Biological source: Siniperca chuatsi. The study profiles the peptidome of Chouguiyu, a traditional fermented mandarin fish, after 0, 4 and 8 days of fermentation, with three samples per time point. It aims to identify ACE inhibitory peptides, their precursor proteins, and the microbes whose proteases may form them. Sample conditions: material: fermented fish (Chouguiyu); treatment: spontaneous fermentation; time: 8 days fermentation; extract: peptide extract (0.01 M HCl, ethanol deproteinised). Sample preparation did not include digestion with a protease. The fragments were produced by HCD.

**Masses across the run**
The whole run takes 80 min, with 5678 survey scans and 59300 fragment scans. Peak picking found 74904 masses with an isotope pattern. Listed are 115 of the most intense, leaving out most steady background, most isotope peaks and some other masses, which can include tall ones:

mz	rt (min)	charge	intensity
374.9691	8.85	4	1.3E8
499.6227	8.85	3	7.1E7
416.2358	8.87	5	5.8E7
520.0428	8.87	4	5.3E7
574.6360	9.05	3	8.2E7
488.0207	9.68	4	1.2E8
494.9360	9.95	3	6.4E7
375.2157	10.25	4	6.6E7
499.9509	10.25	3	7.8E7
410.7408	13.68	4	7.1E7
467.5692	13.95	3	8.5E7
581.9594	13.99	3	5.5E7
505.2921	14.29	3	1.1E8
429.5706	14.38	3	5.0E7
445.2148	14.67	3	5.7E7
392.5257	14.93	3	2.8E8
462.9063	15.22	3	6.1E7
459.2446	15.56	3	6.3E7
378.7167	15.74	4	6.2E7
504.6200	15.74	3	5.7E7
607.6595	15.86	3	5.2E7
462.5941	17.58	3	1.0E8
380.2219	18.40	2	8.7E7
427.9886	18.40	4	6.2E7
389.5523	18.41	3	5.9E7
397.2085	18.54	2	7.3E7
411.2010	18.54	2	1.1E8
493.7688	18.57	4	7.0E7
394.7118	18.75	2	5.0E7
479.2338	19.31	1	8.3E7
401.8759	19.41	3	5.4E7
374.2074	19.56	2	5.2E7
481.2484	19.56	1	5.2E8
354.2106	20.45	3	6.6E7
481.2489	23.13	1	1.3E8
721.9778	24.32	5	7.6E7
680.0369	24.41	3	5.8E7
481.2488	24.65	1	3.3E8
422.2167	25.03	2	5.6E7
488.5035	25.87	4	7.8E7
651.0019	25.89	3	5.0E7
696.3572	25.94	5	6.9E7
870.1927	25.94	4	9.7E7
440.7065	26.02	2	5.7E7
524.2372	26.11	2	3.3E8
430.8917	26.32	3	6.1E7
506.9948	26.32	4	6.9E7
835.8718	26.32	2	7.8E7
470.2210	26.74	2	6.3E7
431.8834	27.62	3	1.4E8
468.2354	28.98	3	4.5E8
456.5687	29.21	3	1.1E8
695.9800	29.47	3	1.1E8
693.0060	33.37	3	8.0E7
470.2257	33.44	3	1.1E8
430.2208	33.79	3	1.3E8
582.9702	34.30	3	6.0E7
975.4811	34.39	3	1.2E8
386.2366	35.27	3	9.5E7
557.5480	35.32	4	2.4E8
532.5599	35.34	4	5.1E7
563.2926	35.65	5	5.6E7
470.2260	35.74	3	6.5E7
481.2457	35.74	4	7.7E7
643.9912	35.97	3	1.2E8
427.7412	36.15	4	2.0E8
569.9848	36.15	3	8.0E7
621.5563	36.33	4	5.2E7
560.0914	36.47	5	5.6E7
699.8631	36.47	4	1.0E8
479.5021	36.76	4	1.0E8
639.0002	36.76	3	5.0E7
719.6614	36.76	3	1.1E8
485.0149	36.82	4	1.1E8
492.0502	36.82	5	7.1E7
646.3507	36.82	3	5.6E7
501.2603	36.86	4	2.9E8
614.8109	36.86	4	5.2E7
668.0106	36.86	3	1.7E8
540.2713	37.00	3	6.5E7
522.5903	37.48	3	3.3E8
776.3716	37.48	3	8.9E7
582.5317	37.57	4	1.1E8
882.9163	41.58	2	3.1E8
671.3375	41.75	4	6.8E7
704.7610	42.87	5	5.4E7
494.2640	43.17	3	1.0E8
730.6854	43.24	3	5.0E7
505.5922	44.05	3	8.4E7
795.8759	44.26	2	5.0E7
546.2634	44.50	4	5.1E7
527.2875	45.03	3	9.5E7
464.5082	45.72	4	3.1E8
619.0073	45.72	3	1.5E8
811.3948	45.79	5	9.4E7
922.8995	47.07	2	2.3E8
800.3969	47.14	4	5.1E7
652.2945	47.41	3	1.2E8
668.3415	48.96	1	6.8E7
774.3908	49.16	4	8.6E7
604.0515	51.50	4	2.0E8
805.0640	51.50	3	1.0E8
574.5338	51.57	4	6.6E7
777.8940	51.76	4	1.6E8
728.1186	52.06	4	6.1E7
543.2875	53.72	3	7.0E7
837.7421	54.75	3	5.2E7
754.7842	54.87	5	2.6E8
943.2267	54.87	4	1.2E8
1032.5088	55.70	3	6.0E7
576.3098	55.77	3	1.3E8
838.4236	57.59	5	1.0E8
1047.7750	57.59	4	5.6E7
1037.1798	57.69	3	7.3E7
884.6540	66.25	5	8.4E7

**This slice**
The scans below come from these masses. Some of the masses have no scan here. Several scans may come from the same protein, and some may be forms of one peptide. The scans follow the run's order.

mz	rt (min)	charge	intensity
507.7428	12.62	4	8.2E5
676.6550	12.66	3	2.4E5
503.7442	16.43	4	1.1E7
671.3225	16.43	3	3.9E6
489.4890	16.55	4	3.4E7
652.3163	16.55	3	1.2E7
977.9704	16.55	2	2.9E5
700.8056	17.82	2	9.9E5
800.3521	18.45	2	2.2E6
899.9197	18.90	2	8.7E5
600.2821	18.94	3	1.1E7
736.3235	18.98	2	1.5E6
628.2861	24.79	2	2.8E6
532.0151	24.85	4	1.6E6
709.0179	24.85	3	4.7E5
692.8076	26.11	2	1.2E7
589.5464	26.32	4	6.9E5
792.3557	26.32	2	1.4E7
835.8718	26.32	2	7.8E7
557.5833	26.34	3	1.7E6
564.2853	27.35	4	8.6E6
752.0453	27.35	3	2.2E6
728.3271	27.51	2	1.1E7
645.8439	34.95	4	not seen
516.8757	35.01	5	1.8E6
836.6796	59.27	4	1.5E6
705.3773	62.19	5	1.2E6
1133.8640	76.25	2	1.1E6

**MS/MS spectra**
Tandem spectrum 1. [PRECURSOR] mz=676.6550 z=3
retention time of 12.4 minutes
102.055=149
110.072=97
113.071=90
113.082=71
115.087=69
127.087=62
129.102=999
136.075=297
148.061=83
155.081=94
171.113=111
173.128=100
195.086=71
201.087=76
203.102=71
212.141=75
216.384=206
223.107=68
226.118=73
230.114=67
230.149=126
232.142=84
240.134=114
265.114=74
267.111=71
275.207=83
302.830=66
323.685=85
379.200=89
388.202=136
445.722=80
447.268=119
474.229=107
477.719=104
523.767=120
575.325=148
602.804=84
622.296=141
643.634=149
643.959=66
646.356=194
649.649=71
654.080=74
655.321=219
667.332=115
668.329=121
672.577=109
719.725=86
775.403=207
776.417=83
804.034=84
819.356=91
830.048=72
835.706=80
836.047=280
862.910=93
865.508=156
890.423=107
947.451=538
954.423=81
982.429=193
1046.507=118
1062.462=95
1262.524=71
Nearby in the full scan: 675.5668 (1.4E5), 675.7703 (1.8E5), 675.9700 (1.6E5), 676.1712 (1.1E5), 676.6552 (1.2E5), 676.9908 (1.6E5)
Proposed peptide: VGM(ox)GQKDSYVGDEAQSKRG
Probability: 99%
Protein: Skeletal muscle alpha-actin (Q6TKP3, Siniperca chuatsi)
Labelled peaks:
ion	m/z
y2	232.14
y4	447.27
y5	575.33
y6	646.36
y6(2+)	323.69
y7	775.40
y7(2+)	388.20
y8	890.42
y8(2+)	445.72
y9	947.45
y9(2+)	474.23
y10	1046.51
y10(2+)	523.77
y16(2+)	862.91
b8	819.36
b9	982.43
y7-18(2+)	379.20
b3-64	240.13
a2	129.10
precursor-64(3+)	655.32
internal-EA	201.09
immonium E	102.06
immonium Y	136.08

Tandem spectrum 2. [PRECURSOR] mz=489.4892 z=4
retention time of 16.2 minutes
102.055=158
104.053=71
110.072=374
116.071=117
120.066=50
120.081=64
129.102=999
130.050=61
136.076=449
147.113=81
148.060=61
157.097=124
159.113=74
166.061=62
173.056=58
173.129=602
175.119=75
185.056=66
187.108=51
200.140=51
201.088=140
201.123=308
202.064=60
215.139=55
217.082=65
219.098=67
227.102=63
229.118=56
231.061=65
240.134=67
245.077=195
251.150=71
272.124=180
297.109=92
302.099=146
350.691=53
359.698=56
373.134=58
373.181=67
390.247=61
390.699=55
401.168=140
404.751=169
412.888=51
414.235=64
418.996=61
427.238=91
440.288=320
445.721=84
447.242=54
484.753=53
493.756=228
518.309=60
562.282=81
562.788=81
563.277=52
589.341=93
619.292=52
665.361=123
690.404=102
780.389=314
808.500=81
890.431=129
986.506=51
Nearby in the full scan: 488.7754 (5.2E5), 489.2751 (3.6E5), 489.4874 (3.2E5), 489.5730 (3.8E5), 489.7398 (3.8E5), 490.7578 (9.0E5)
Proposed peptide: VGMGQKDSYVGDEAQSKR
Probability: 90%
Protein: Skeletal muscle alpha-actin (Q6TKP3, Siniperca chuatsi)
Labelled peaks:
ion	m/z
y1	175.12
y3	390.25
y4	518.31
y5	589.34
y6(2+)	359.70
y6(3+)	240.13
y8	890.43
y8(2+)	445.72
b2	157.10
b12(2+)	619.29
y6-18(2+)	350.69
a2	129.10
internal-VGD	272.12
internal-GDE	302.10
internal-GDEA	373.13
internal-VGDE	401.17
immonium E	102.06
immonium M	104.05
immonium Y	136.08

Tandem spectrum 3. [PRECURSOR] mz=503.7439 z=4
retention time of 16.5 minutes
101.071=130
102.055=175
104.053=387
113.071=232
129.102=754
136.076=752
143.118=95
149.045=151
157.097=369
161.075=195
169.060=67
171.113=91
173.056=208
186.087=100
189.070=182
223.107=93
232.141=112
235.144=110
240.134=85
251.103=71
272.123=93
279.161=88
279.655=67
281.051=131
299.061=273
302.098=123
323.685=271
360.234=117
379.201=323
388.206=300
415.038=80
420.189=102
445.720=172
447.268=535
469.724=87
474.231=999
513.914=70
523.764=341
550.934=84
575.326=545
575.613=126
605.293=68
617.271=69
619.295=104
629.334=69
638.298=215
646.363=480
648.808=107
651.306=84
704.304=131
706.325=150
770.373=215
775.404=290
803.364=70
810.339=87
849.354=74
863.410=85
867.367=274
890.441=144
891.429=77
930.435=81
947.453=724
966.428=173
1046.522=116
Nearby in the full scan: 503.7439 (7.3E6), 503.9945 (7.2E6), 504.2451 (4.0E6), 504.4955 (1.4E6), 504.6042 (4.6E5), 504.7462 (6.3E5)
Compared with scan 1, the neutral mass is about 16.00 Da lighter. Shared peaks include that scan's y6(2+), y7, y7(2+), y8(2+), y9, y9(2+), y10 and y10(2+). Moved by the same mass: scan 1's b8 to 803.36, b9 to 966.43.
Proposed peptide: VGMGQKDSYVGDEAQSKRG
Probability: 99%
Protein: Skeletal muscle alpha-actin (Q6TKP3, Siniperca chuatsi)
Labelled peaks:
ion	m/z
y2	232.14
y3	360.23
y4	447.27
y5	575.33
y6	646.36
y6(2+)	323.69
y7	775.40
y7(2+)	388.21
y8(2+)	445.72
y9	947.45
y9(2+)	474.23
y10	1046.52
y10(2+)	523.76
y11(2+)	605.29
y12(2+)	648.81
y13(2+)	706.33
y14(2+)	770.37
y14(3+)	513.91
y16(3+)	575.61
y17(3+)	619.30
y18(3+)	638.30
b2	157.10
b8	803.36
b9	966.43
y5-18(2+)	279.16
y5-17(2+)	279.66
y6-17	629.33
y7-18(2+)	379.20
y9-17	930.44
a2	129.10
internal-GM-28	161.08
internal-GD	173.06
internal-GQ	186.09
internal-GM	189.07
internal-SY-28	223.11
internal-SY	251.10
internal-VGD	272.12
internal-GDE	302.10
immonium Q	101.07
immonium E	102.06
immonium M	104.05
immonium Y	136.08

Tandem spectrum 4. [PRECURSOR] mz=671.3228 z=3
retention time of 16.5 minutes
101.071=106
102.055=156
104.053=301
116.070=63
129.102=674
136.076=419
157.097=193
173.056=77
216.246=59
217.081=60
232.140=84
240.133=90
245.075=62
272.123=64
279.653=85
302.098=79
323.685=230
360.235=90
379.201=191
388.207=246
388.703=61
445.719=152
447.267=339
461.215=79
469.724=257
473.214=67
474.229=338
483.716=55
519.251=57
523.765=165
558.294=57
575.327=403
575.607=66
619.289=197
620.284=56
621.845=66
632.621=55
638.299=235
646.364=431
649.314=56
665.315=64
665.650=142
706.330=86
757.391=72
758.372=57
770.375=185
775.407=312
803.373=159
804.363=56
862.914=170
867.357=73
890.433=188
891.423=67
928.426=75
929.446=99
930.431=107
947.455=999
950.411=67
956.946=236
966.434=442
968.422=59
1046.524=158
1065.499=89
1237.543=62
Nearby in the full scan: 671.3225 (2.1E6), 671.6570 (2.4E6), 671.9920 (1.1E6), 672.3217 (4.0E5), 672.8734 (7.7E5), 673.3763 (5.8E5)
The same neutral mass as scan 3, at another charge and at about the same time. The peaks in common include scan 3's y9, y9(2+), y10, y10(2+), y13(2+), y14(2+), y17(3+) and y18(3+).
Proposed peptide: VGMGQKDSYVGDEAQSKRG
Probability: 99%
Protein: Skeletal muscle alpha-actin (Q6TKP3, Siniperca chuatsi)
Labelled peaks:
ion	m/z
y2	232.14
y3	360.24
y4	447.27
y5	575.33
y6	646.36
y6(2+)	323.69
y7	775.41
y7(2+)	388.21
y8	890.43
y8(2+)	445.72
y9	947.46
y9(2+)	474.23
y10	1046.52
y10(2+)	523.77
y13(2+)	706.33
y14(2+)	770.38
y16(2+)	862.91
y17(2+)	928.43
y17(3+)	619.29
y18(2+)	956.95
y18(3+)	638.30
b2	157.10
b5	473.21
b8	803.37
b9	966.43
b10	1065.50
b12	1237.54
y5-17	558.29
y5-17(2+)	279.65
y7-18	757.39
y7-17	758.37
y7-18(2+)	379.20
y9-18	929.45
y9-17	930.43
a2	129.10
precursor-18(3+)	665.32
precursor-17(3+)	665.65
internal-GD	173.06
internal-DE-28	217.08
internal-DE	245.08
internal-VGD	272.12
internal-GDE	302.10
immonium Q	101.07
immonium E	102.06
immonium M	104.05
immonium Y	136.08

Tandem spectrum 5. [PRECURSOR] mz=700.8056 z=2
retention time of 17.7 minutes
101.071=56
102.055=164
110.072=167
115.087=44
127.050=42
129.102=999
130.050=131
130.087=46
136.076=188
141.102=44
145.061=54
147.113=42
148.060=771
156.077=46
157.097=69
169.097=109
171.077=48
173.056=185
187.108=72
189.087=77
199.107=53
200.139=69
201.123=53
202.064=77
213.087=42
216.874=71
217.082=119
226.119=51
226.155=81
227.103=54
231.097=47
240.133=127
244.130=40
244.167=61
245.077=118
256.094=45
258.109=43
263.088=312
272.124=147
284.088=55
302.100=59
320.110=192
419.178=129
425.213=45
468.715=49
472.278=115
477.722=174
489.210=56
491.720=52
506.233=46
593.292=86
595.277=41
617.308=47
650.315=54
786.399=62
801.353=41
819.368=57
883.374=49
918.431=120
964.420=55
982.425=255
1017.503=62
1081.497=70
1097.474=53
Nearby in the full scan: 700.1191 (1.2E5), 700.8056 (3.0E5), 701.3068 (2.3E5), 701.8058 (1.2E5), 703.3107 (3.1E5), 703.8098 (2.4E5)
Compared with scan 1, this peptide measures about 627.35 Da lighter. The peaks in common include that scan's b8 and b9. Shifted by that mass: that scan's y7 to 148.06 (y1 here), y9 to 320.11 (y3 here).
Proposed peptide: VGM(ox)GQKDSYVGDE
Probability: 99%
Protein: Skeletal muscle alpha-actin (Q6TKP3, Siniperca chuatsi)
Labelled peaks:
ion	m/z
y1	148.06
y2	263.09
y3	320.11
y4	419.18
y10	1097.47
b2	157.10
b5	489.21
b6	617.31
b8	819.37
b9	982.43
b9(2+)	491.72
b10	1081.50
y1-18	130.05
y2-18	245.08
y3-18	302.10
b3-64	240.13
b5-64	425.21
b8-18	801.35
b9-64	918.43
b9-18	964.42
b10-64	1017.50
a2	129.10
internal-GD-28	145.06
internal-GD	173.06
internal-KD	244.13
internal-VGD	272.12
immonium Q	101.07
immonium E	102.06
immonium Y	136.08

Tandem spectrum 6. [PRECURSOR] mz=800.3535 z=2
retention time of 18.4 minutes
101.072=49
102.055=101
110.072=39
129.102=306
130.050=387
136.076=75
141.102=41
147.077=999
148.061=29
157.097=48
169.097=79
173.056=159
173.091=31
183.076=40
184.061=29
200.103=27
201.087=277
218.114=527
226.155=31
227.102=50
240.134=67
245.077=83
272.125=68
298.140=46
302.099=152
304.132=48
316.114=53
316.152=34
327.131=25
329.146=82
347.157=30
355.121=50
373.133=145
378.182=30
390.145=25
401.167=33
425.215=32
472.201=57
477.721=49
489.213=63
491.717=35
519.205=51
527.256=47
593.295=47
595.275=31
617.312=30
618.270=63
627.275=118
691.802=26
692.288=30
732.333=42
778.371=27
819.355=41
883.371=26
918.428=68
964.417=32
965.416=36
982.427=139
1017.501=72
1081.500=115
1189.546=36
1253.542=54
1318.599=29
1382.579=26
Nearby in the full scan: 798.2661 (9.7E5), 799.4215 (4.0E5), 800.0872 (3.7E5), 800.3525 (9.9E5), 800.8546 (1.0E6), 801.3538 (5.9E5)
Against scan 5, this peptide measures about 199.10 Da heavier. Shared peaks include scan 5's b2, b5, b6, b8, b9, b9(2+) and b10. Moved by the same mass: that scan's y1 to 347.16 (y3 here), y3 to 519.21 (y5 here), y4 to 618.27 (y6 here).
Proposed peptide: VGM(ox)GQKDSYVGDEAQ
Probability: 99%
Protein: Skeletal muscle alpha-actin (Q6TKP3, Siniperca chuatsi)
Labelled peaks:
ion	m/z
y1	147.08
y2	218.11
y3	347.16
y5	519.21
y6	618.27
b2	157.10
b3	304.13
b5	489.21
b6	617.31
b7	732.33
b8	819.36
b9	982.43
b9(2+)	491.72
b10	1081.50
b12	1253.54
b12(2+)	627.28
b13	1382.58
b13(2+)	691.80
y1-17	130.05
y2-18	200.10
y2-17	201.09
y3-18	329.15
b3-64	240.13
b5-64	425.22
b9-64	918.43
b9-18	964.42
b9-17	965.42
b10-64	1017.50
b12-64	1189.55
b13-64	1318.60
a2	129.10
internal-GD	173.06
internal-DE	245.08
internal-VGD	272.13
internal-GDE	302.10
internal-DEA	316.11
internal-GDEA	373.13
internal-GM(ox)GQ	390.15
internal-VGDE	401.17
immonium Q	101.07
immonium E	102.06
immonium Y	136.08

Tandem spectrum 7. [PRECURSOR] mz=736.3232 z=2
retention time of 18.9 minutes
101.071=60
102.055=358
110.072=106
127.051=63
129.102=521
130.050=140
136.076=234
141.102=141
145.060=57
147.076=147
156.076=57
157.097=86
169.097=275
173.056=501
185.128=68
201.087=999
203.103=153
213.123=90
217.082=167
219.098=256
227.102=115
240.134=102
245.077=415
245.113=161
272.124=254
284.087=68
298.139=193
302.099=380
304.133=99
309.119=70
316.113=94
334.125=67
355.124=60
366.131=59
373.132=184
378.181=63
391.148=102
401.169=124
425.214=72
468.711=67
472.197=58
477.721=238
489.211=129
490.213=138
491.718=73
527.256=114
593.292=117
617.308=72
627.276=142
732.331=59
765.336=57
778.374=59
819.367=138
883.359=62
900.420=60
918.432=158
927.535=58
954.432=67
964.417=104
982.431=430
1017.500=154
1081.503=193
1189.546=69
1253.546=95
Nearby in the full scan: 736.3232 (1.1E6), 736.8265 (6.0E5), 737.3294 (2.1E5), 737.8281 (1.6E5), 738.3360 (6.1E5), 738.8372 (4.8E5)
Compared with scan 5, the neutral mass is about 71.04 Da heavier. Shared peaks include that scan's b2, b5, b6, b8, b9, b9(2+) and b10. Moved by the same mass: that scan's y1 to 219.10 (y2 here), y2 to 334.13 (y3 here), y3 to 391.15 (y4 here), y4 to 490.21 (y5 here).
Proposed peptide: VGM(ox)GQKDSYVGDEA
Probability: 99%
Protein: Skeletal muscle alpha-actin (Q6TKP3, Siniperca chuatsi)
Labelled peaks:
ion	m/z
y2	219.10
y3	334.13
y4	391.15
y5	490.21
b2	157.10
b3	304.13
b5	489.21
b6	617.31
b7	732.33
b8	819.37
b9	982.43
b9(2+)	491.72
b10	1081.50
b12	1253.55
b12(2+)	627.28
y2-18	201.09
y3-18	316.11
y4-18	373.13
b3-64	240.13
b5-64	425.21
b9-64	918.43
b9-18	964.42
b10-64	1017.50
b12-64	1189.55
a2	129.10
a9	954.43
internal-GD-28	145.06
internal-GD	173.06
internal-DE-28	217.08
internal-DE	245.08
internal-VGD	272.12
internal-GDE-18	284.09
internal-GDE	302.10
internal-DSY	366.13
internal-VGDE	401.17
immonium Q	101.07
immonium E	102.06
immonium Y	136.08

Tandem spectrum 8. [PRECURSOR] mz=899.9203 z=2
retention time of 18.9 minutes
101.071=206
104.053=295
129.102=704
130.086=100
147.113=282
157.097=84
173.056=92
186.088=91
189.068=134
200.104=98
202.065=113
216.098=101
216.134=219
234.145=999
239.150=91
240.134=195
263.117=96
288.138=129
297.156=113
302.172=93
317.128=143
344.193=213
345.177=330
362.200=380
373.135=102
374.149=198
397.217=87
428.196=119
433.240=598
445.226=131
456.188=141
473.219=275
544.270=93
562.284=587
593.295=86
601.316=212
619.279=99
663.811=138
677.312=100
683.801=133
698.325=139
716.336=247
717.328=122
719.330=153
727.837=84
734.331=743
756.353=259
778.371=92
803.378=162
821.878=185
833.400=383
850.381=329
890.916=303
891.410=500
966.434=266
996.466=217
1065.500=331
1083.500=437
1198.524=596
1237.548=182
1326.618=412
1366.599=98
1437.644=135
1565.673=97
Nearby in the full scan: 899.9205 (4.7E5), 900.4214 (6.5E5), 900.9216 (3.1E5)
Relative to scan 2, this peptide measures about 156.10 Da lighter. Recurring here: scan 2's b2 and b12(2+). Moved by the same mass: that scan's y3 to 234.15 (y2 here), y4 to 362.20 (y3 here), y5 to 433.24 (y4 here), y8 to 734.33 (y7 here).
Proposed peptide: VGMGQKDSYVGDEAQSK
Probability: 99%
Protein: Skeletal muscle alpha-actin (Q6TKP3, Siniperca chuatsi)
Labelled peaks:
ion	m/z
y1	147.11
y2	234.15
y3	362.20
y4	433.24
y5	562.28
y6	677.31
y7	734.33
y8	833.40
y9	996.47
y10	1083.50
y11	1198.52
y12	1326.62
y12(2+)	663.81
y13(2+)	727.84
y14(2+)	756.35
y15(2+)	821.88
y16(2+)	850.38
b2	157.10
b3	288.14
b5	473.22
b6	601.32
b7	716.34
b8	803.38
b9	966.43
b10	1065.50
b12	1237.55
b12(2+)	619.28
b13	1366.60
b13(2+)	683.80
b14	1437.64
b14(2+)	719.33
b15	1565.67
y1-17	130.09
y2-18	216.13
y3-18	344.19
y3-17	345.18
y5-18	544.27
b5-17	456.19
b7-18	698.33
a2	129.10
a5	445.23
precursor-18(2+)	890.92
precursor-17(2+)	891.41
internal-GD	173.06
internal-GQ	186.09
internal-GM	189.07
internal-AQ	200.10
internal-QS	216.10
internal-MGQ	317.13
internal-GDEA	373.14
internal-GMGQ	374.15
immonium Q	101.07
immonium M	104.05

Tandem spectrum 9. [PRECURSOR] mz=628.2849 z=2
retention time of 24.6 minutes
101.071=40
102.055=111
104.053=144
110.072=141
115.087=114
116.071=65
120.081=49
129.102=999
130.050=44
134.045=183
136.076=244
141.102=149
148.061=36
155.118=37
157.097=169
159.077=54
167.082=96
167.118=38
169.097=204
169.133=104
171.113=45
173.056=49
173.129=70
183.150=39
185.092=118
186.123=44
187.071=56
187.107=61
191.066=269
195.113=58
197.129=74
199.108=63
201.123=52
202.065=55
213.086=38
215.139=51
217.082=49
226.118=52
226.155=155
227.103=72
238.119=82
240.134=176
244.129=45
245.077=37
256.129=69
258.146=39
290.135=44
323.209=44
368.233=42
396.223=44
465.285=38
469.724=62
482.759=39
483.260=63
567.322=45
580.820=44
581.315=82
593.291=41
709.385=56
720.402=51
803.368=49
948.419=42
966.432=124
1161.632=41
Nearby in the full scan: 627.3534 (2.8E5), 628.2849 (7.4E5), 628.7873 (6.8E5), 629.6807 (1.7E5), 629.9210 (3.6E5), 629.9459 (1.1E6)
Relative to scan 8, the neutral mass is about 543.27 Da lighter. The peaks in common include that scan's b2, b8 and b9. Shifted by that mass: scan 8's y6 to 134.05 (y1 here), y7 to 191.07 (y2 here), y8 to 290.14 (y3 here).
Proposed peptide: VGMGQKDSYVGD
Probability: 90%
Protein: Skeletal muscle alpha-actin (Q6TKP3, Siniperca chuatsi)
Labelled peaks:
ion	m/z
y1	134.05
y2	191.07
y3	290.14
b2	157.10
b8	803.37
b9	966.43
y2-18	173.06
b9-18	948.42
a2	129.10
immonium Q	101.07
immonium M	104.05
immonium Y	136.08

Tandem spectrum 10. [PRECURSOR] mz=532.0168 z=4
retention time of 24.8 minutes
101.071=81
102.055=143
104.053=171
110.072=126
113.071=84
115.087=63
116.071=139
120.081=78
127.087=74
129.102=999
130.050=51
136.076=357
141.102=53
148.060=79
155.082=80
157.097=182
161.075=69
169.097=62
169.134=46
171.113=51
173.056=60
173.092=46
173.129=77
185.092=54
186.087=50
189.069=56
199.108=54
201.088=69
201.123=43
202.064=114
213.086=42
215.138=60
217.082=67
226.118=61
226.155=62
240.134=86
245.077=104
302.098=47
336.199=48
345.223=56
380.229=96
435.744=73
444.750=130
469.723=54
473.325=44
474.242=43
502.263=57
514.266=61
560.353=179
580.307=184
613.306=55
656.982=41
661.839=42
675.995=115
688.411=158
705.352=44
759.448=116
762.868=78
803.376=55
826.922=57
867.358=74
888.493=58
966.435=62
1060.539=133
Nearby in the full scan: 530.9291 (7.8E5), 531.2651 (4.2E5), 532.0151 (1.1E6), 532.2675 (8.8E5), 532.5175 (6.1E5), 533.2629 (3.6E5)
Compared with scan 4, the neutral mass is about 113.09 Da heavier. Recurring here: that scan's b2, b8 and b9. Moved by the same mass: scan 4's y2 to 345.22 (y3 here), y3 to 473.33 (y4 here), y4 to 560.35 (y5 here), y5 to 688.41 (y6 here), y6 to 759.45 (y7 here).
Proposed peptide: VGMGQKDSYVGDEAQSKRGI
Probability: 99%
Protein: Skeletal muscle alpha-actin (Q6TKP3, Siniperca chuatsi)
Labelled peaks:
ion	m/z
y3	345.22
y4	473.33
y5	560.35
y6	688.41
y7	759.45
y7(2+)	380.23
y8	888.49
y8(2+)	444.75
y9(2+)	502.26
y10	1060.54
y11(2+)	580.31
y12(2+)	661.84
y13(2+)	705.35
y14(2+)	762.87
y15(2+)	826.92
y17(3+)	613.31
y18(3+)	656.98
y19(3+)	676.00
b2	157.10
b8	803.38
b9	966.44
y2-18	171.11
y6-17(2+)	336.20
y8-18(2+)	435.74
a2	129.10
internal-GM-28	161.08
internal-GD	173.06
internal-EA-28	173.09
internal-GQ	186.09
internal-GM	189.07
internal-EA	201.09
internal-DE-28	217.08
internal-DE	245.08
internal-GDE	302.10
immonium Q	101.07
immonium E	102.06
immonium M	104.05
immonium Y	136.08

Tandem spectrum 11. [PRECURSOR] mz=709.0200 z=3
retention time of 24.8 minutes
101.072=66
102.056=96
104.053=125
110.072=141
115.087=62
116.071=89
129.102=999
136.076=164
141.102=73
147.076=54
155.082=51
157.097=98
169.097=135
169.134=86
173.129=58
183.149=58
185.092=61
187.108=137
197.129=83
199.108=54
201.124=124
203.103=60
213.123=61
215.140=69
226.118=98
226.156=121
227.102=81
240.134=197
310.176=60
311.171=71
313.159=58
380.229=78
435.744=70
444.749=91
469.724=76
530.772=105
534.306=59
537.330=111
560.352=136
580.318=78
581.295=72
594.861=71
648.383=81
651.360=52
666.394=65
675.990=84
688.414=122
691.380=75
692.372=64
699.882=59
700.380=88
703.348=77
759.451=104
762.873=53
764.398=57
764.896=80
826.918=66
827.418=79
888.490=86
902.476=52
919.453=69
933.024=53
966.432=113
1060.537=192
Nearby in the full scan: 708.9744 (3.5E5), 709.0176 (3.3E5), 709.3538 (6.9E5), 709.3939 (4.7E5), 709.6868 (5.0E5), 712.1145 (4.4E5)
The same neutral mass as scan 10, at another charge and at about the same time. The peaks in common include scan 10's y7(2+), y8, y8(2+), y10, y11(2+), y14(2+), y15(2+) and y19(3+).
Proposed peptide: VGMGQKDSYVGDEAQSKRGI
Probability: 99%
Protein: Skeletal muscle alpha-actin (Q6TKP3, Siniperca chuatsi)
Labelled peaks:
ion	m/z
y5	560.35
y6	688.41
y7	759.45
y7(2+)	380.23
y8	888.49
y8(2+)	444.75
y10	1060.54
y10(2+)	530.77
y11(2+)	580.32
y14(2+)	762.87
y15(2+)	826.92
y17(2+)	919.45
y19(3+)	675.99
b2	157.10
b9	966.43
y8-18(2+)	435.74
a2	129.10
precursor-17(3+)	703.35
immonium Q	101.07
immonium E	102.06
immonium M	104.05
immonium Y	136.08
y15(2+) iso1	827.42

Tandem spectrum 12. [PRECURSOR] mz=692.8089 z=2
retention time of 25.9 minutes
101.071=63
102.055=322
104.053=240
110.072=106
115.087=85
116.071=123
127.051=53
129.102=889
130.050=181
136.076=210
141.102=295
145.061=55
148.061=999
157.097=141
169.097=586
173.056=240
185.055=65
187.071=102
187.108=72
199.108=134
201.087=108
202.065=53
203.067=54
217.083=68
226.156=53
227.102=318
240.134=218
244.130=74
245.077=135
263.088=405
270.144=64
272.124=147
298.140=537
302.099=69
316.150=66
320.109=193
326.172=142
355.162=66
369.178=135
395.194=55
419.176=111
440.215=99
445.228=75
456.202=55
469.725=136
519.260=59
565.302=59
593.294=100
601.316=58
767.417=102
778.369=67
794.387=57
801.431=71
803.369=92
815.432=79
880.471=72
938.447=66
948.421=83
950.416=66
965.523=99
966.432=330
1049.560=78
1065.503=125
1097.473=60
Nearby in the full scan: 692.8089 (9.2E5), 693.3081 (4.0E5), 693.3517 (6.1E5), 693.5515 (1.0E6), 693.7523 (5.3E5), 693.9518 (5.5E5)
Relative to scan 5, the neutral mass is about 15.99 Da lighter. The peaks in common include that scan's b2, y1, y2, y3, y4 and y10. Shifted by that mass: that scan's b6 to 601.32, b8 to 803.37, b9 to 966.43, b10 to 1065.50.
Proposed peptide: VGMGQKDSYVGDE
Probability: 99%
Protein: Skeletal muscle alpha-actin (Q6TKP3, Siniperca chuatsi)
Labelled peaks:
ion	m/z
y1	148.06
y2	263.09
y3	320.11
y4	419.18
y10	1097.47
b2	157.10
b6	601.32
b8	803.37
b9	966.43
b10	1065.50
y1-18	130.05
y2-18	245.08
y3-18	302.10
b9-18	948.42
a2	129.10
internal-GD-28	145.06
internal-GD	173.06
internal-DS-18	185.06
internal-DS	203.07
internal-KD	244.13
internal-VGD	272.12
immonium Q	101.07
immonium E	102.06
immonium M	104.05
immonium Y	136.08

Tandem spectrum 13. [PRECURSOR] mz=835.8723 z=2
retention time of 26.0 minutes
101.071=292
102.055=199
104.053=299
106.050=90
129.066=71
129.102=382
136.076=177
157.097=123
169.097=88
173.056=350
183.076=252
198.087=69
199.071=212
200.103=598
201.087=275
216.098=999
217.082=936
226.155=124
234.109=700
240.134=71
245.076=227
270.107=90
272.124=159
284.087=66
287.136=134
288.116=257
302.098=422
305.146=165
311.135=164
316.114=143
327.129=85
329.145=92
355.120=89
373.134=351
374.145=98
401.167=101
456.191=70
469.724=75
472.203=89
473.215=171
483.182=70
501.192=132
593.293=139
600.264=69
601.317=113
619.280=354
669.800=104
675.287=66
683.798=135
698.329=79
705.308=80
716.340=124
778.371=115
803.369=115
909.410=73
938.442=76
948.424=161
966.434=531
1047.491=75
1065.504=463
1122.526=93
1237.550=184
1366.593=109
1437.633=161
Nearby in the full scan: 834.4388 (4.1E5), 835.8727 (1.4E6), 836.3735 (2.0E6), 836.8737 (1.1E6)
Relative to scan 8, the neutral mass is about 128.10 Da lighter. The peaks in common include that scan's b8, b9, b10, b12, b12(2+), b13, b13(2+) and b14. Shifted by that mass: that scan's y2 to 106.05 (y1 here), y3 to 234.11 (y2 here), y4 to 305.15 (y3 here), y8 to 705.31 (y7 here).
Proposed peptide: VGMGQKDSYVGDEAQS
Probability: 99%
Protein: Skeletal muscle alpha-actin (Q6TKP3, Siniperca chuatsi)
Labelled peaks:
ion	m/z
y1	106.05
y2	234.11
y3	305.15
y7	705.31
b2	157.10
b5	473.22
b6	601.32
b7	716.34
b8	803.37
b9	966.43
b10	1065.50
b11	1122.53
b12	1237.55
b12(2+)	619.28
b13	1366.59
b13(2+)	683.80
b14	1437.63
y2-18	216.10
y2-17	217.08
y3-18	287.14
y3-17	288.12
b5-17	456.19
b7-18	698.33
b9-18	948.42
b10-18	1047.49
b13-17(2+)	675.29
a2	129.10
a9	938.44
internal-GD	173.06
internal-EA-18	183.08
internal-AQ	200.10
internal-EA	201.09
internal-DE	245.08
internal-VGD	272.12
internal-GDE-18	284.09
internal-GDE	302.10
internal-EAQ-18	311.14
internal-DEA	316.11
internal-EAQ	329.15
internal-GDEA	373.13
internal-VGDE	401.17
immonium Q	101.07
immonium E	102.06
immonium M	104.05
immonium Y	136.08

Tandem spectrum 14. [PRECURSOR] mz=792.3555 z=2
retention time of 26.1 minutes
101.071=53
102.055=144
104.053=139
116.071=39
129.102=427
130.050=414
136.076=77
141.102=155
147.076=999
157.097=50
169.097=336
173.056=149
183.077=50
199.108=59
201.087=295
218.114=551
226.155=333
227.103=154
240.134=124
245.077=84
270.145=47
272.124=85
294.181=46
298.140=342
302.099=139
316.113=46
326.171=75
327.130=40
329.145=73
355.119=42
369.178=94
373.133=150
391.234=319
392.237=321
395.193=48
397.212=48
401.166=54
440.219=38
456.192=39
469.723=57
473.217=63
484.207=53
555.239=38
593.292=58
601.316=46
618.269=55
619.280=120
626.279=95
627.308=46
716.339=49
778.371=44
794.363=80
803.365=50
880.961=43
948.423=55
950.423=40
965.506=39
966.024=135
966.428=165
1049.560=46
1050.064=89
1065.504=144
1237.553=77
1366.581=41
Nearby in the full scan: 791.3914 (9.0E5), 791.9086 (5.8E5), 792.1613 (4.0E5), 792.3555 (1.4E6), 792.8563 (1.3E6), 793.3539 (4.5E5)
Relative to scan 6, this peptide measures about 16.00 Da lighter. Recurring here: that scan's b2, y1, y2 and y6. Moved by the same mass: that scan's b5 to 473.22, b6 to 601.32, b7 to 716.34, b8 to 803.37, b9 to 966.43.
Proposed peptide: VGMGQKDSYVGDEAQ
Probability: 99%
Protein: Skeletal muscle alpha-actin (Q6TKP3, Siniperca chuatsi)
Labelled peaks:
ion	m/z
y1	147.08
y2	218.11
y6	618.27
b2	157.10
b5	473.22
b6	601.32
b7	716.34
b8	803.37
b9	966.43
b10	1065.50
b12	1237.55
b12(2+)	619.28
b13	1366.58
y1-17	130.05
y2-17	201.09
y3-18	329.15
b5-17	456.19
b9-18	948.42
a2	129.10
internal-GD	173.06
internal-DE	245.08
internal-VGD	272.12
internal-GDE	302.10
internal-DEA	316.11
internal-GDEA	373.13
internal-VGDE	401.17
immonium Q	101.07
immonium E	102.06
immonium M	104.05
immonium Y	136.08

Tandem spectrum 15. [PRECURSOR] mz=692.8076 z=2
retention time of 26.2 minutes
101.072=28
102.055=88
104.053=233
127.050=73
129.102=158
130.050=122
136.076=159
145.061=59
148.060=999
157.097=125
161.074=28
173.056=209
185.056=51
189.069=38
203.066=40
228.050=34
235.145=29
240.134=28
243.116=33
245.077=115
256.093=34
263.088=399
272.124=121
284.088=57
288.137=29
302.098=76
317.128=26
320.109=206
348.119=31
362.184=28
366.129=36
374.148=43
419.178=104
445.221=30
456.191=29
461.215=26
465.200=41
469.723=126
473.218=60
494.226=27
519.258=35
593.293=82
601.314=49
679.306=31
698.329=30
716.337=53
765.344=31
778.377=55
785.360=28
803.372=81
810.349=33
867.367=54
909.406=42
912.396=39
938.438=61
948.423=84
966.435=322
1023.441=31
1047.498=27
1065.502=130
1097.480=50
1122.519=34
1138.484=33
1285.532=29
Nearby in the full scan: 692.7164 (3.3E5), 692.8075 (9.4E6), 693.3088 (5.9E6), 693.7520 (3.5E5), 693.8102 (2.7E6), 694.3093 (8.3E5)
The same precursor as scan 12 and at about the same time. Shared peaks include that scan's b8, b9, b10, y1, y2, y3, y4 and y10.
Proposed peptide: VGMGQKDSYVGDE
Probability: 99%
Protein: Skeletal muscle alpha-actin (Q6TKP3, Siniperca chuatsi)
Labelled peaks:
ion	m/z
y1	148.06
y2	263.09
y3	320.11
y4	419.18
y8	912.40
y10	1097.48
y12	1285.53
b2	157.10
b3	288.14
b5	473.22
b6	601.31
b7	716.34
b8	803.37
b9	966.44
b10	1065.50
b11	1122.52
y1-18	130.05
y2-18	245.08
y3-18	302.10
b5-17	456.19
b7-18	698.33
b8-18	785.36
b9-18	948.42
b10-18	1047.50
a2	129.10
a5	445.22
a9	938.44
internal-GD-28	145.06
internal-GM-28	161.07
internal-GD	173.06
internal-DS-18	185.06
internal-GM	189.07
internal-DS	203.07
internal-VGD	272.12
internal-MGQ	317.13
internal-DSY-18	348.12
internal-DSY	366.13
internal-GMGQ	374.15
internal-DSYV	465.20
internal-KDSY	494.23
immonium Q	101.07
immonium E	102.06
immonium M	104.05
immonium Y	136.08

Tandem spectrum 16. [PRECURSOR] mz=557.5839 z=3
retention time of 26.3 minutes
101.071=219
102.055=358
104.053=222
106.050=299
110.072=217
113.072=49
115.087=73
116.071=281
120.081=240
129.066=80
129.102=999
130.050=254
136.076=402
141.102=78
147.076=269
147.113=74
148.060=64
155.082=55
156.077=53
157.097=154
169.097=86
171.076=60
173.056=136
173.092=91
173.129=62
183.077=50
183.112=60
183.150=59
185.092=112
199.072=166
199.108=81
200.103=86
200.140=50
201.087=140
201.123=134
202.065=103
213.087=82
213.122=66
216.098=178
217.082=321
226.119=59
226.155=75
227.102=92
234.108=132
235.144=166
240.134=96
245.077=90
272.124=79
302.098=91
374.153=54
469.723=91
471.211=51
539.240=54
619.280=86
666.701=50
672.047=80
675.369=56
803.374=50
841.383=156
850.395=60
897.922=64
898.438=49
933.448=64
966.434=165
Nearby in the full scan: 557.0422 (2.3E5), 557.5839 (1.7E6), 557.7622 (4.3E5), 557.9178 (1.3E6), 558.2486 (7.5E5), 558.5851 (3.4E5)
Same neutral mass as scan 13, at another charge and at about the same time. Shared peaks include scan 13's b2, b8, b9, b12(2+), y1 and y2.
Proposed peptide: VGMGQKDSYVGDEAQS
Probability: 90%
Protein: Skeletal muscle alpha-actin (Q6TKP3, Siniperca chuatsi)
Labelled peaks:
ion	m/z
y1	106.05
y2	234.11
b2	157.10
b8	803.37
b9	966.43
b12(2+)	619.28
y2-18	216.10
y2-17	217.08
a2	129.10
internal-VGD	272.12
internal-GDE	302.10
immonium Q	101.07
immonium E	102.06
immonium M	104.05
immonium Y	136.08

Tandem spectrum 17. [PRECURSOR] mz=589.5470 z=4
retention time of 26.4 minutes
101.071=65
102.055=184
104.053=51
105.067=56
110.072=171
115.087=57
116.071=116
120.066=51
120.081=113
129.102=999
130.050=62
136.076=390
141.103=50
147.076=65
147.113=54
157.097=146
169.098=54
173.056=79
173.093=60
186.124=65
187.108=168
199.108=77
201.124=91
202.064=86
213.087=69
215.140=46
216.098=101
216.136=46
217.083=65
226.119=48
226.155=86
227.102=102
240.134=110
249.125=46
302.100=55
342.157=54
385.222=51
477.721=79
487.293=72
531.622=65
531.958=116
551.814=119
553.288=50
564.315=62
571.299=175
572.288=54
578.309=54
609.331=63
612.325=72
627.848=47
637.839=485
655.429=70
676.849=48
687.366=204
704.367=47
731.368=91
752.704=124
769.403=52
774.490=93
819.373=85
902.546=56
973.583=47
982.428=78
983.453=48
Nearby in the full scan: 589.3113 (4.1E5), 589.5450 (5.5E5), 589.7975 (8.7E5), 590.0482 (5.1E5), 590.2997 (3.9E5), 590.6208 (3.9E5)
Relative to scan 1, this peptide measures about 327.22 Da heavier. Recurring here: that scan's b8 and b9. Shifted by that mass, divided by the ion's charge: scan 1's y4 to 774.49 (y7 here), y5 to 902.55 (y8 here), y6 to 973.58 (y9 here), y6(2+) to 487.29 (y9(2+) here), y7(2+) to 551.81 (y10(2+) here).
Proposed peptide: VGM(ox)GQKDSYVGDEAQSKRGILT
Probability: 99%
Protein: Skeletal muscle alpha-actin (Q6TKP3, Siniperca chuatsi)
Labelled peaks:
ion	m/z
y1	120.07
y7	774.49
y8	902.55
y9	973.58
y9(2+)	487.29
y10(2+)	551.81
y11(2+)	609.33
y12(2+)	637.84
y13(2+)	687.37
y21(3+)	752.70
b2	157.10
b8	819.37
b9	982.43
y1-18	102.06
y2-18	215.14
b3-64	240.13
a2	129.10
internal-GD	173.06
internal-QS	216.10
internal-SK	216.14
internal-GDE	302.10
immonium Q	101.07
immonium M	104.05
immonium Y	136.08

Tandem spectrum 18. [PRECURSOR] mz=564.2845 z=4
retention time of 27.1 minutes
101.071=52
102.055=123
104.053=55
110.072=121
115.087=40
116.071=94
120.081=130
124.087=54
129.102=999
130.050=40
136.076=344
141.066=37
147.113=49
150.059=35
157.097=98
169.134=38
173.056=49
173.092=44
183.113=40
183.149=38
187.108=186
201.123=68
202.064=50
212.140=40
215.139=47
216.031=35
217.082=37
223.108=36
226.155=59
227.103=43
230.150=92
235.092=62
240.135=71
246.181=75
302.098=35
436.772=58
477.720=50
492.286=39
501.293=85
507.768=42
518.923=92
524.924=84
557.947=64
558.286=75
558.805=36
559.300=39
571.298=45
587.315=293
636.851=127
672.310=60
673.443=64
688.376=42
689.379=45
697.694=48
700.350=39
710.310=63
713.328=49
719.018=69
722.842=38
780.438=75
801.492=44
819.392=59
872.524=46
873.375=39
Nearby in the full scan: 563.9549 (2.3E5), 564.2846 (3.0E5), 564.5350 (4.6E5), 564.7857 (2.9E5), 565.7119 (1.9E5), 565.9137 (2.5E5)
Relative to scan 17, the neutral mass is about 101.05 Da lighter. The peaks in common include scan 17's b2. Shifted by that mass, divided by the ion's charge: scan 17's y7 to 673.44 (y6 here), y8 to 801.49 (y7 here), y9 to 872.52 (y8 here), y9(2+) to 436.77 (y8(2+) here), y10(2+) to 501.29 (y9(2+) here).
Proposed peptide: VGM(ox)GQKDSYVGDEAQSKRGIL
Probability: 90%
Protein: Skeletal muscle alpha-actin (Q6TKP3, Siniperca chuatsi)
Labelled peaks:
ion	m/z
y6	673.44
y7	801.49
y8	872.52
y8(2+)	436.77
y9(2+)	501.29
y10(2+)	558.81
y11(2+)	587.32
y12(2+)	636.85
y20(3+)	719.02
b2	157.10
y9-18(2+)	492.29
b3-64	240.14
a2	129.10
internal-GD	173.06
internal-GDE	302.10
immonium Q	101.07
immonium E	102.06
immonium M	104.05
immonium Y	136.08

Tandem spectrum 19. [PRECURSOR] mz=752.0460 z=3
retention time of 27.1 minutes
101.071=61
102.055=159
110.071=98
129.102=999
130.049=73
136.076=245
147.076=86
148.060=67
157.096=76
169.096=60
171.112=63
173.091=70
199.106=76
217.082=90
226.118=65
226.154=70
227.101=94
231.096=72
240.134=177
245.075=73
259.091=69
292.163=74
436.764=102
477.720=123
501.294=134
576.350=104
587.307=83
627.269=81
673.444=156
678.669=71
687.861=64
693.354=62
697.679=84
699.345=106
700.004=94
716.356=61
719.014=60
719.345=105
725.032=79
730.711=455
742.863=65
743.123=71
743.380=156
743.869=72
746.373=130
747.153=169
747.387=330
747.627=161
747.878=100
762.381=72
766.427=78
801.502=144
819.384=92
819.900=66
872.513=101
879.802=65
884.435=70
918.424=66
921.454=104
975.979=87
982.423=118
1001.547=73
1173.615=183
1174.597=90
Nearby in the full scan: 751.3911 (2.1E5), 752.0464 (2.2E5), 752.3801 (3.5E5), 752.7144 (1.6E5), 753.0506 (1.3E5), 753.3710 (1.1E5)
The same neutral mass as scan 18, at another charge and at about the same time. Recurring here: that scan's b2, y6, y7, y8, y8(2+), y9(2+), y11(2+) and y20(3+).
Proposed peptide: VGM(ox)GQKDSYVGDEAQSKRGIL
Probability: 90%
Protein: Skeletal muscle alpha-actin (Q6TKP3, Siniperca chuatsi)
Labelled peaks:
ion	m/z
y6	673.44
y7	801.50
y8	872.51
y8(2+)	436.76
y9	1001.55
y9(2+)	501.29
y11	1173.62
y11(2+)	587.31
y18(2+)	975.98
y19(3+)	700.00
y20(3+)	719.01
b2	157.10
b9	982.42
b12(2+)	627.27
b3-64	240.13
b9-64	918.42
a2	129.10
precursor-17(3+)	746.37
immonium Q	101.07
immonium E	102.06
immonium Y	136.08
y20(3+) iso1	719.35

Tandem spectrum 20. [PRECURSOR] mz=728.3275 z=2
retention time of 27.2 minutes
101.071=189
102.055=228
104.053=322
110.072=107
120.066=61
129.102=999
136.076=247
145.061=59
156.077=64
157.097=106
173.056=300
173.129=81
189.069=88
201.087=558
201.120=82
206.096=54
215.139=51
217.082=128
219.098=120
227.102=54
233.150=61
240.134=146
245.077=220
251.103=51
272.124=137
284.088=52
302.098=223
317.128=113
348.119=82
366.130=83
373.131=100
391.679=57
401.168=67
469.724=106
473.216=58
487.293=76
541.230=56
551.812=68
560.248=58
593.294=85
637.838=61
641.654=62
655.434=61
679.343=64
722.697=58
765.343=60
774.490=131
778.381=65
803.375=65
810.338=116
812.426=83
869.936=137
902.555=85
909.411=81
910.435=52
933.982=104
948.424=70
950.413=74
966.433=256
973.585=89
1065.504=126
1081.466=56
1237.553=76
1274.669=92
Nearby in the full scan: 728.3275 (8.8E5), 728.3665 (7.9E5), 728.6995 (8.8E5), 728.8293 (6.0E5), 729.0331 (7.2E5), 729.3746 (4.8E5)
Relative to scan 7, this peptide measures about 15.99 Da lighter. Shared peaks include scan 7's b2 and y2. Shifted by that mass: that scan's b5 to 473.22, b8 to 803.38, b9 to 966.43, b10 to 1065.50, b12 to 1237.55.
Proposed peptide: VGMGQKDSYVGDEA
Probability: 90%
Protein: Skeletal muscle alpha-actin (Q6TKP3, Siniperca chuatsi)
Labelled peaks:
ion	m/z
y2	219.10
b2	157.10
b5	473.22
b8	803.38
b9	966.43
b10	1065.50
b12	1237.55
y2-18	201.09
y4-18	373.13
b9-18	948.42
a2	129.10
internal-VGD	272.12
internal-GDE-18	284.09
internal-GDE	302.10
internal-MGQ	317.13
internal-DSY-18	348.12
internal-DSY	366.13
internal-VGDE	401.17
immonium Q	101.07
immonium E	102.06
immonium M	104.05
immonium Y	136.08

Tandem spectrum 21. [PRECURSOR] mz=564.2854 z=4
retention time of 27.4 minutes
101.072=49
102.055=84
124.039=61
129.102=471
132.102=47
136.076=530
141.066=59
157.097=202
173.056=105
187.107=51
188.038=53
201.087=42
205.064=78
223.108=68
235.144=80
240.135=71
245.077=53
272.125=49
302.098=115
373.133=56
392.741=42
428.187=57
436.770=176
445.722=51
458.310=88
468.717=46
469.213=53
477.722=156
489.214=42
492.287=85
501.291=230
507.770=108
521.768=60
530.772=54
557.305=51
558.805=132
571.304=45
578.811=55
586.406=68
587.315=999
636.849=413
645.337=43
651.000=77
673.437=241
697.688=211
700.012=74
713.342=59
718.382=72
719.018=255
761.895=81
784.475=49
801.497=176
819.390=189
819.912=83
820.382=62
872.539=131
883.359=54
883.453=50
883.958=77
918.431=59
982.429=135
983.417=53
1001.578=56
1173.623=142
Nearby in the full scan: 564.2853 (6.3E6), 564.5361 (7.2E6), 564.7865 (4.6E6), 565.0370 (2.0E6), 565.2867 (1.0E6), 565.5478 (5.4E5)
The same precursor as scan 18 and at about the same time. Recurring here: that scan's y7, y8, y8(2+), y9(2+), y10(2+), y11(2+), y12(2+) and y20(3+).
Proposed peptide: VGM(ox)GQKDSYVGDEAQSKRGIL
Probability: 99%
Protein: Skeletal muscle alpha-actin (Q6TKP3, Siniperca chuatsi)
Labelled peaks:
ion	m/z
y1	132.10
y4	458.31
y5	586.41
y6	673.44
y7	801.50
y8	872.54
y8(2+)	436.77
y9	1001.58
y9(2+)	501.29
y10(2+)	558.81
y11	1173.62
y11(2+)	587.32
y12(2+)	636.85
y13(2+)	718.38
y14(2+)	761.90
y16(2+)	883.45
y18(3+)	651.00
y19(3+)	700.01
y20(3+)	719.02
b2	157.10
b5	489.21
b9	982.43
y7-17	784.48
y7-17(2+)	392.74
y9-18(2+)	492.29
b3-64	240.14
b9-64	918.43
a2	129.10
internal-GD	173.06
internal-EA	201.09
internal-GM(ox)	205.06
internal-DE	245.08
internal-VGD	272.13
internal-GDE	302.10
immonium Q	101.07
immonium E	102.06
immonium Y	136.08
y16(2+) iso1	883.96

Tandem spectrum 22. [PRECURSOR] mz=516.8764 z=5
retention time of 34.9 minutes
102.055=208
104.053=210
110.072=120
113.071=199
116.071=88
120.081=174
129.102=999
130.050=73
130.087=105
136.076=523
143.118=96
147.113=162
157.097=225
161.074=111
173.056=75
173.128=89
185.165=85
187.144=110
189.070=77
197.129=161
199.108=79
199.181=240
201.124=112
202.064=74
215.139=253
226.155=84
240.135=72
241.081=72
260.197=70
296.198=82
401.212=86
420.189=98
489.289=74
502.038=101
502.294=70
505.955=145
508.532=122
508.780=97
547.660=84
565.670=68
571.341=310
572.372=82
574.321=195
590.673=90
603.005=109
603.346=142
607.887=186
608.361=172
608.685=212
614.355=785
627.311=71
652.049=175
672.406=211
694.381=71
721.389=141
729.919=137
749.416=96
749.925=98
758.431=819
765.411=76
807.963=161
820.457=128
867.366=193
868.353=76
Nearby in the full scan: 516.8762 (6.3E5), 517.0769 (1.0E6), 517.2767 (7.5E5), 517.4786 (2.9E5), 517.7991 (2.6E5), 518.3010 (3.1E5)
Relative to scan 11, this peptide measures about 455.31 Da heavier. The peaks in common include that scan's b2. Shifted by that mass, divided by the ion's charge: scan 11's y7(2+) to 607.89 (y11(2+) here), y8(2+) to 672.41 (y12(2+) here), y10(2+) to 758.43 (y14(2+) here), y11(2+) to 807.96 (y15(2+) here).
Proposed peptide: VGMGQKDSYVGDEAQSKRGILTLK
Probability: 90%
Protein: Skeletal muscle alpha-actin (Q6TKP3, Siniperca chuatsi)
Labelled peaks:
ion	m/z
y1	147.11
y2	260.20
y11(2+)	607.89
y12(2+)	672.41
y13(2+)	729.92
y14(2+)	758.43
y14(3+)	505.96
y15(2+)	807.96
b2	157.10
y1-17	130.09
a2	129.10
immonium E	102.06
immonium M	104.05
immonium Y	136.08

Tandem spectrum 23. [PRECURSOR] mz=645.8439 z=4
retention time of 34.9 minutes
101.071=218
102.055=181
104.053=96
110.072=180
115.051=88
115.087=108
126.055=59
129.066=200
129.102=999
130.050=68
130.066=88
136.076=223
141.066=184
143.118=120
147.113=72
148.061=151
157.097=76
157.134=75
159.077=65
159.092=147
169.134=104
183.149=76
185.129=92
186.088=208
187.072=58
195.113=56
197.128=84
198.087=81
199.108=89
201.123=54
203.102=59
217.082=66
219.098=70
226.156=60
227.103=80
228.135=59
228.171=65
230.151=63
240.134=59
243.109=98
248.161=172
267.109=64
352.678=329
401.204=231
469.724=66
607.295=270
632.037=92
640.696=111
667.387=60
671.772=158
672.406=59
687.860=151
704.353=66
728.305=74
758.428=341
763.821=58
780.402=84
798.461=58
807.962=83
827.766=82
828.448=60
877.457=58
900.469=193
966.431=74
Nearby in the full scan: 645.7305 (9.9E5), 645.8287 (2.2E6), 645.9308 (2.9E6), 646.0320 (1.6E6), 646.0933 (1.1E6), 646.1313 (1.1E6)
Same neutral mass as scan 22, at another charge and at about the same time. Shared peaks include that scan's b2, y1, y12(2+), y14(2+) and y15(2+).
Proposed peptide: VGMGQKDSYVGDEAQSKRGILTLK
Probability: 90%
Protein: Skeletal muscle alpha-actin (Q6TKP3, Siniperca chuatsi)
Labelled peaks:
ion	m/z
y1	147.11
y12(2+)	672.41
y14(2+)	758.43
y15(2+)	807.96
y23(3+)	827.77
b2	157.10
b9	966.43
a2	129.10
immonium Q	101.07
immonium E	102.06
immonium M	104.05
immonium Y	136.08

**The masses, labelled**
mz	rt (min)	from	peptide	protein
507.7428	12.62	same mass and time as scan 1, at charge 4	VGM(ox)GQKDSYVGDEAQSKRG	Skeletal muscle alpha-actin (Q6TKP3)
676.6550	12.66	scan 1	VGM(ox)GQKDSYVGDEAQSKRG	Skeletal muscle alpha-actin (Q6TKP3)
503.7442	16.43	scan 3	VGMGQKDSYVGDEAQSKRG	Skeletal muscle alpha-actin (Q6TKP3)
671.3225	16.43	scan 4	VGMGQKDSYVGDEAQSKRG	Skeletal muscle alpha-actin (Q6TKP3)
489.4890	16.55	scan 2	VGMGQKDSYVGDEAQSKR	Skeletal muscle alpha-actin (Q6TKP3)
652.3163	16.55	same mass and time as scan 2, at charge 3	VGMGQKDSYVGDEAQSKR	Skeletal muscle alpha-actin (Q6TKP3)
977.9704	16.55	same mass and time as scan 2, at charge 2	VGMGQKDSYVGDEAQSKR	Skeletal muscle alpha-actin (Q6TKP3)
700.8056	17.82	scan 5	VGM(ox)GQKDSYVGDE	Skeletal muscle alpha-actin (Q6TKP3)
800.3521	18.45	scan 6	VGM(ox)GQKDSYVGDEAQ	Skeletal muscle alpha-actin (Q6TKP3)
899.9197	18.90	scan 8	VGMGQKDSYVGDEAQSK	Skeletal muscle alpha-actin (Q6TKP3)
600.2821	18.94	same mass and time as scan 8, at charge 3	VGMGQKDSYVGDEAQSK	Skeletal muscle alpha-actin (Q6TKP3)
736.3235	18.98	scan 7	VGM(ox)GQKDSYVGDEA	Skeletal muscle alpha-actin (Q6TKP3)
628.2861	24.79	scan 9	VGMGQKDSYVGD	Skeletal muscle alpha-actin (Q6TKP3)
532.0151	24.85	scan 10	VGMGQKDSYVGDEAQSKRGI	Skeletal muscle alpha-actin (Q6TKP3)
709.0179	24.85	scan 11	VGMGQKDSYVGDEAQSKRGI	Skeletal muscle alpha-actin (Q6TKP3)
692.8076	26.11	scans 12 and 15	VGMGQKDSYVGDE	Skeletal muscle alpha-actin (Q6TKP3)
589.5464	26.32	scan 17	VGM(ox)GQKDSYVGDEAQSKRGILT	Skeletal muscle alpha-actin (Q6TKP3)
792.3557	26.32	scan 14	VGMGQKDSYVGDEAQ	Skeletal muscle alpha-actin (Q6TKP3)
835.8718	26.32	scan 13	VGMGQKDSYVGDEAQS	Skeletal muscle alpha-actin (Q6TKP3)
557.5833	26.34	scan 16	VGMGQKDSYVGDEAQS	Skeletal muscle alpha-actin (Q6TKP3)
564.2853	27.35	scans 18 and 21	VGM(ox)GQKDSYVGDEAQSKRGIL	Skeletal muscle alpha-actin (Q6TKP3)
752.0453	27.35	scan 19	VGM(ox)GQKDSYVGDEAQSKRGIL	Skeletal muscle alpha-actin (Q6TKP3)
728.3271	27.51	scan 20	VGMGQKDSYVGDEA	Skeletal muscle alpha-actin (Q6TKP3)
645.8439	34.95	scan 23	VGMGQKDSYVGDEAQSKRGILTLK	Skeletal muscle alpha-actin (Q6TKP3)
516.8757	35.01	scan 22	VGMGQKDSYVGDEAQSKRGILTLK	Skeletal muscle alpha-actin (Q6TKP3)
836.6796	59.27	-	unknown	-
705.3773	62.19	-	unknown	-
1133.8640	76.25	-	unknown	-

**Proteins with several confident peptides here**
- Scans 1, 2, 3, 4, 5, 6, 7, 8, 9, 10, 11, 12, 13, 14, 15, 16, 17, 18, 19, 20, 21, 22 and 23: 12 peptides of Skeletal muscle alpha-actin (Q6TKP3, Siniperca chuatsi). These scans cover residues 47-70 of its 377 residues.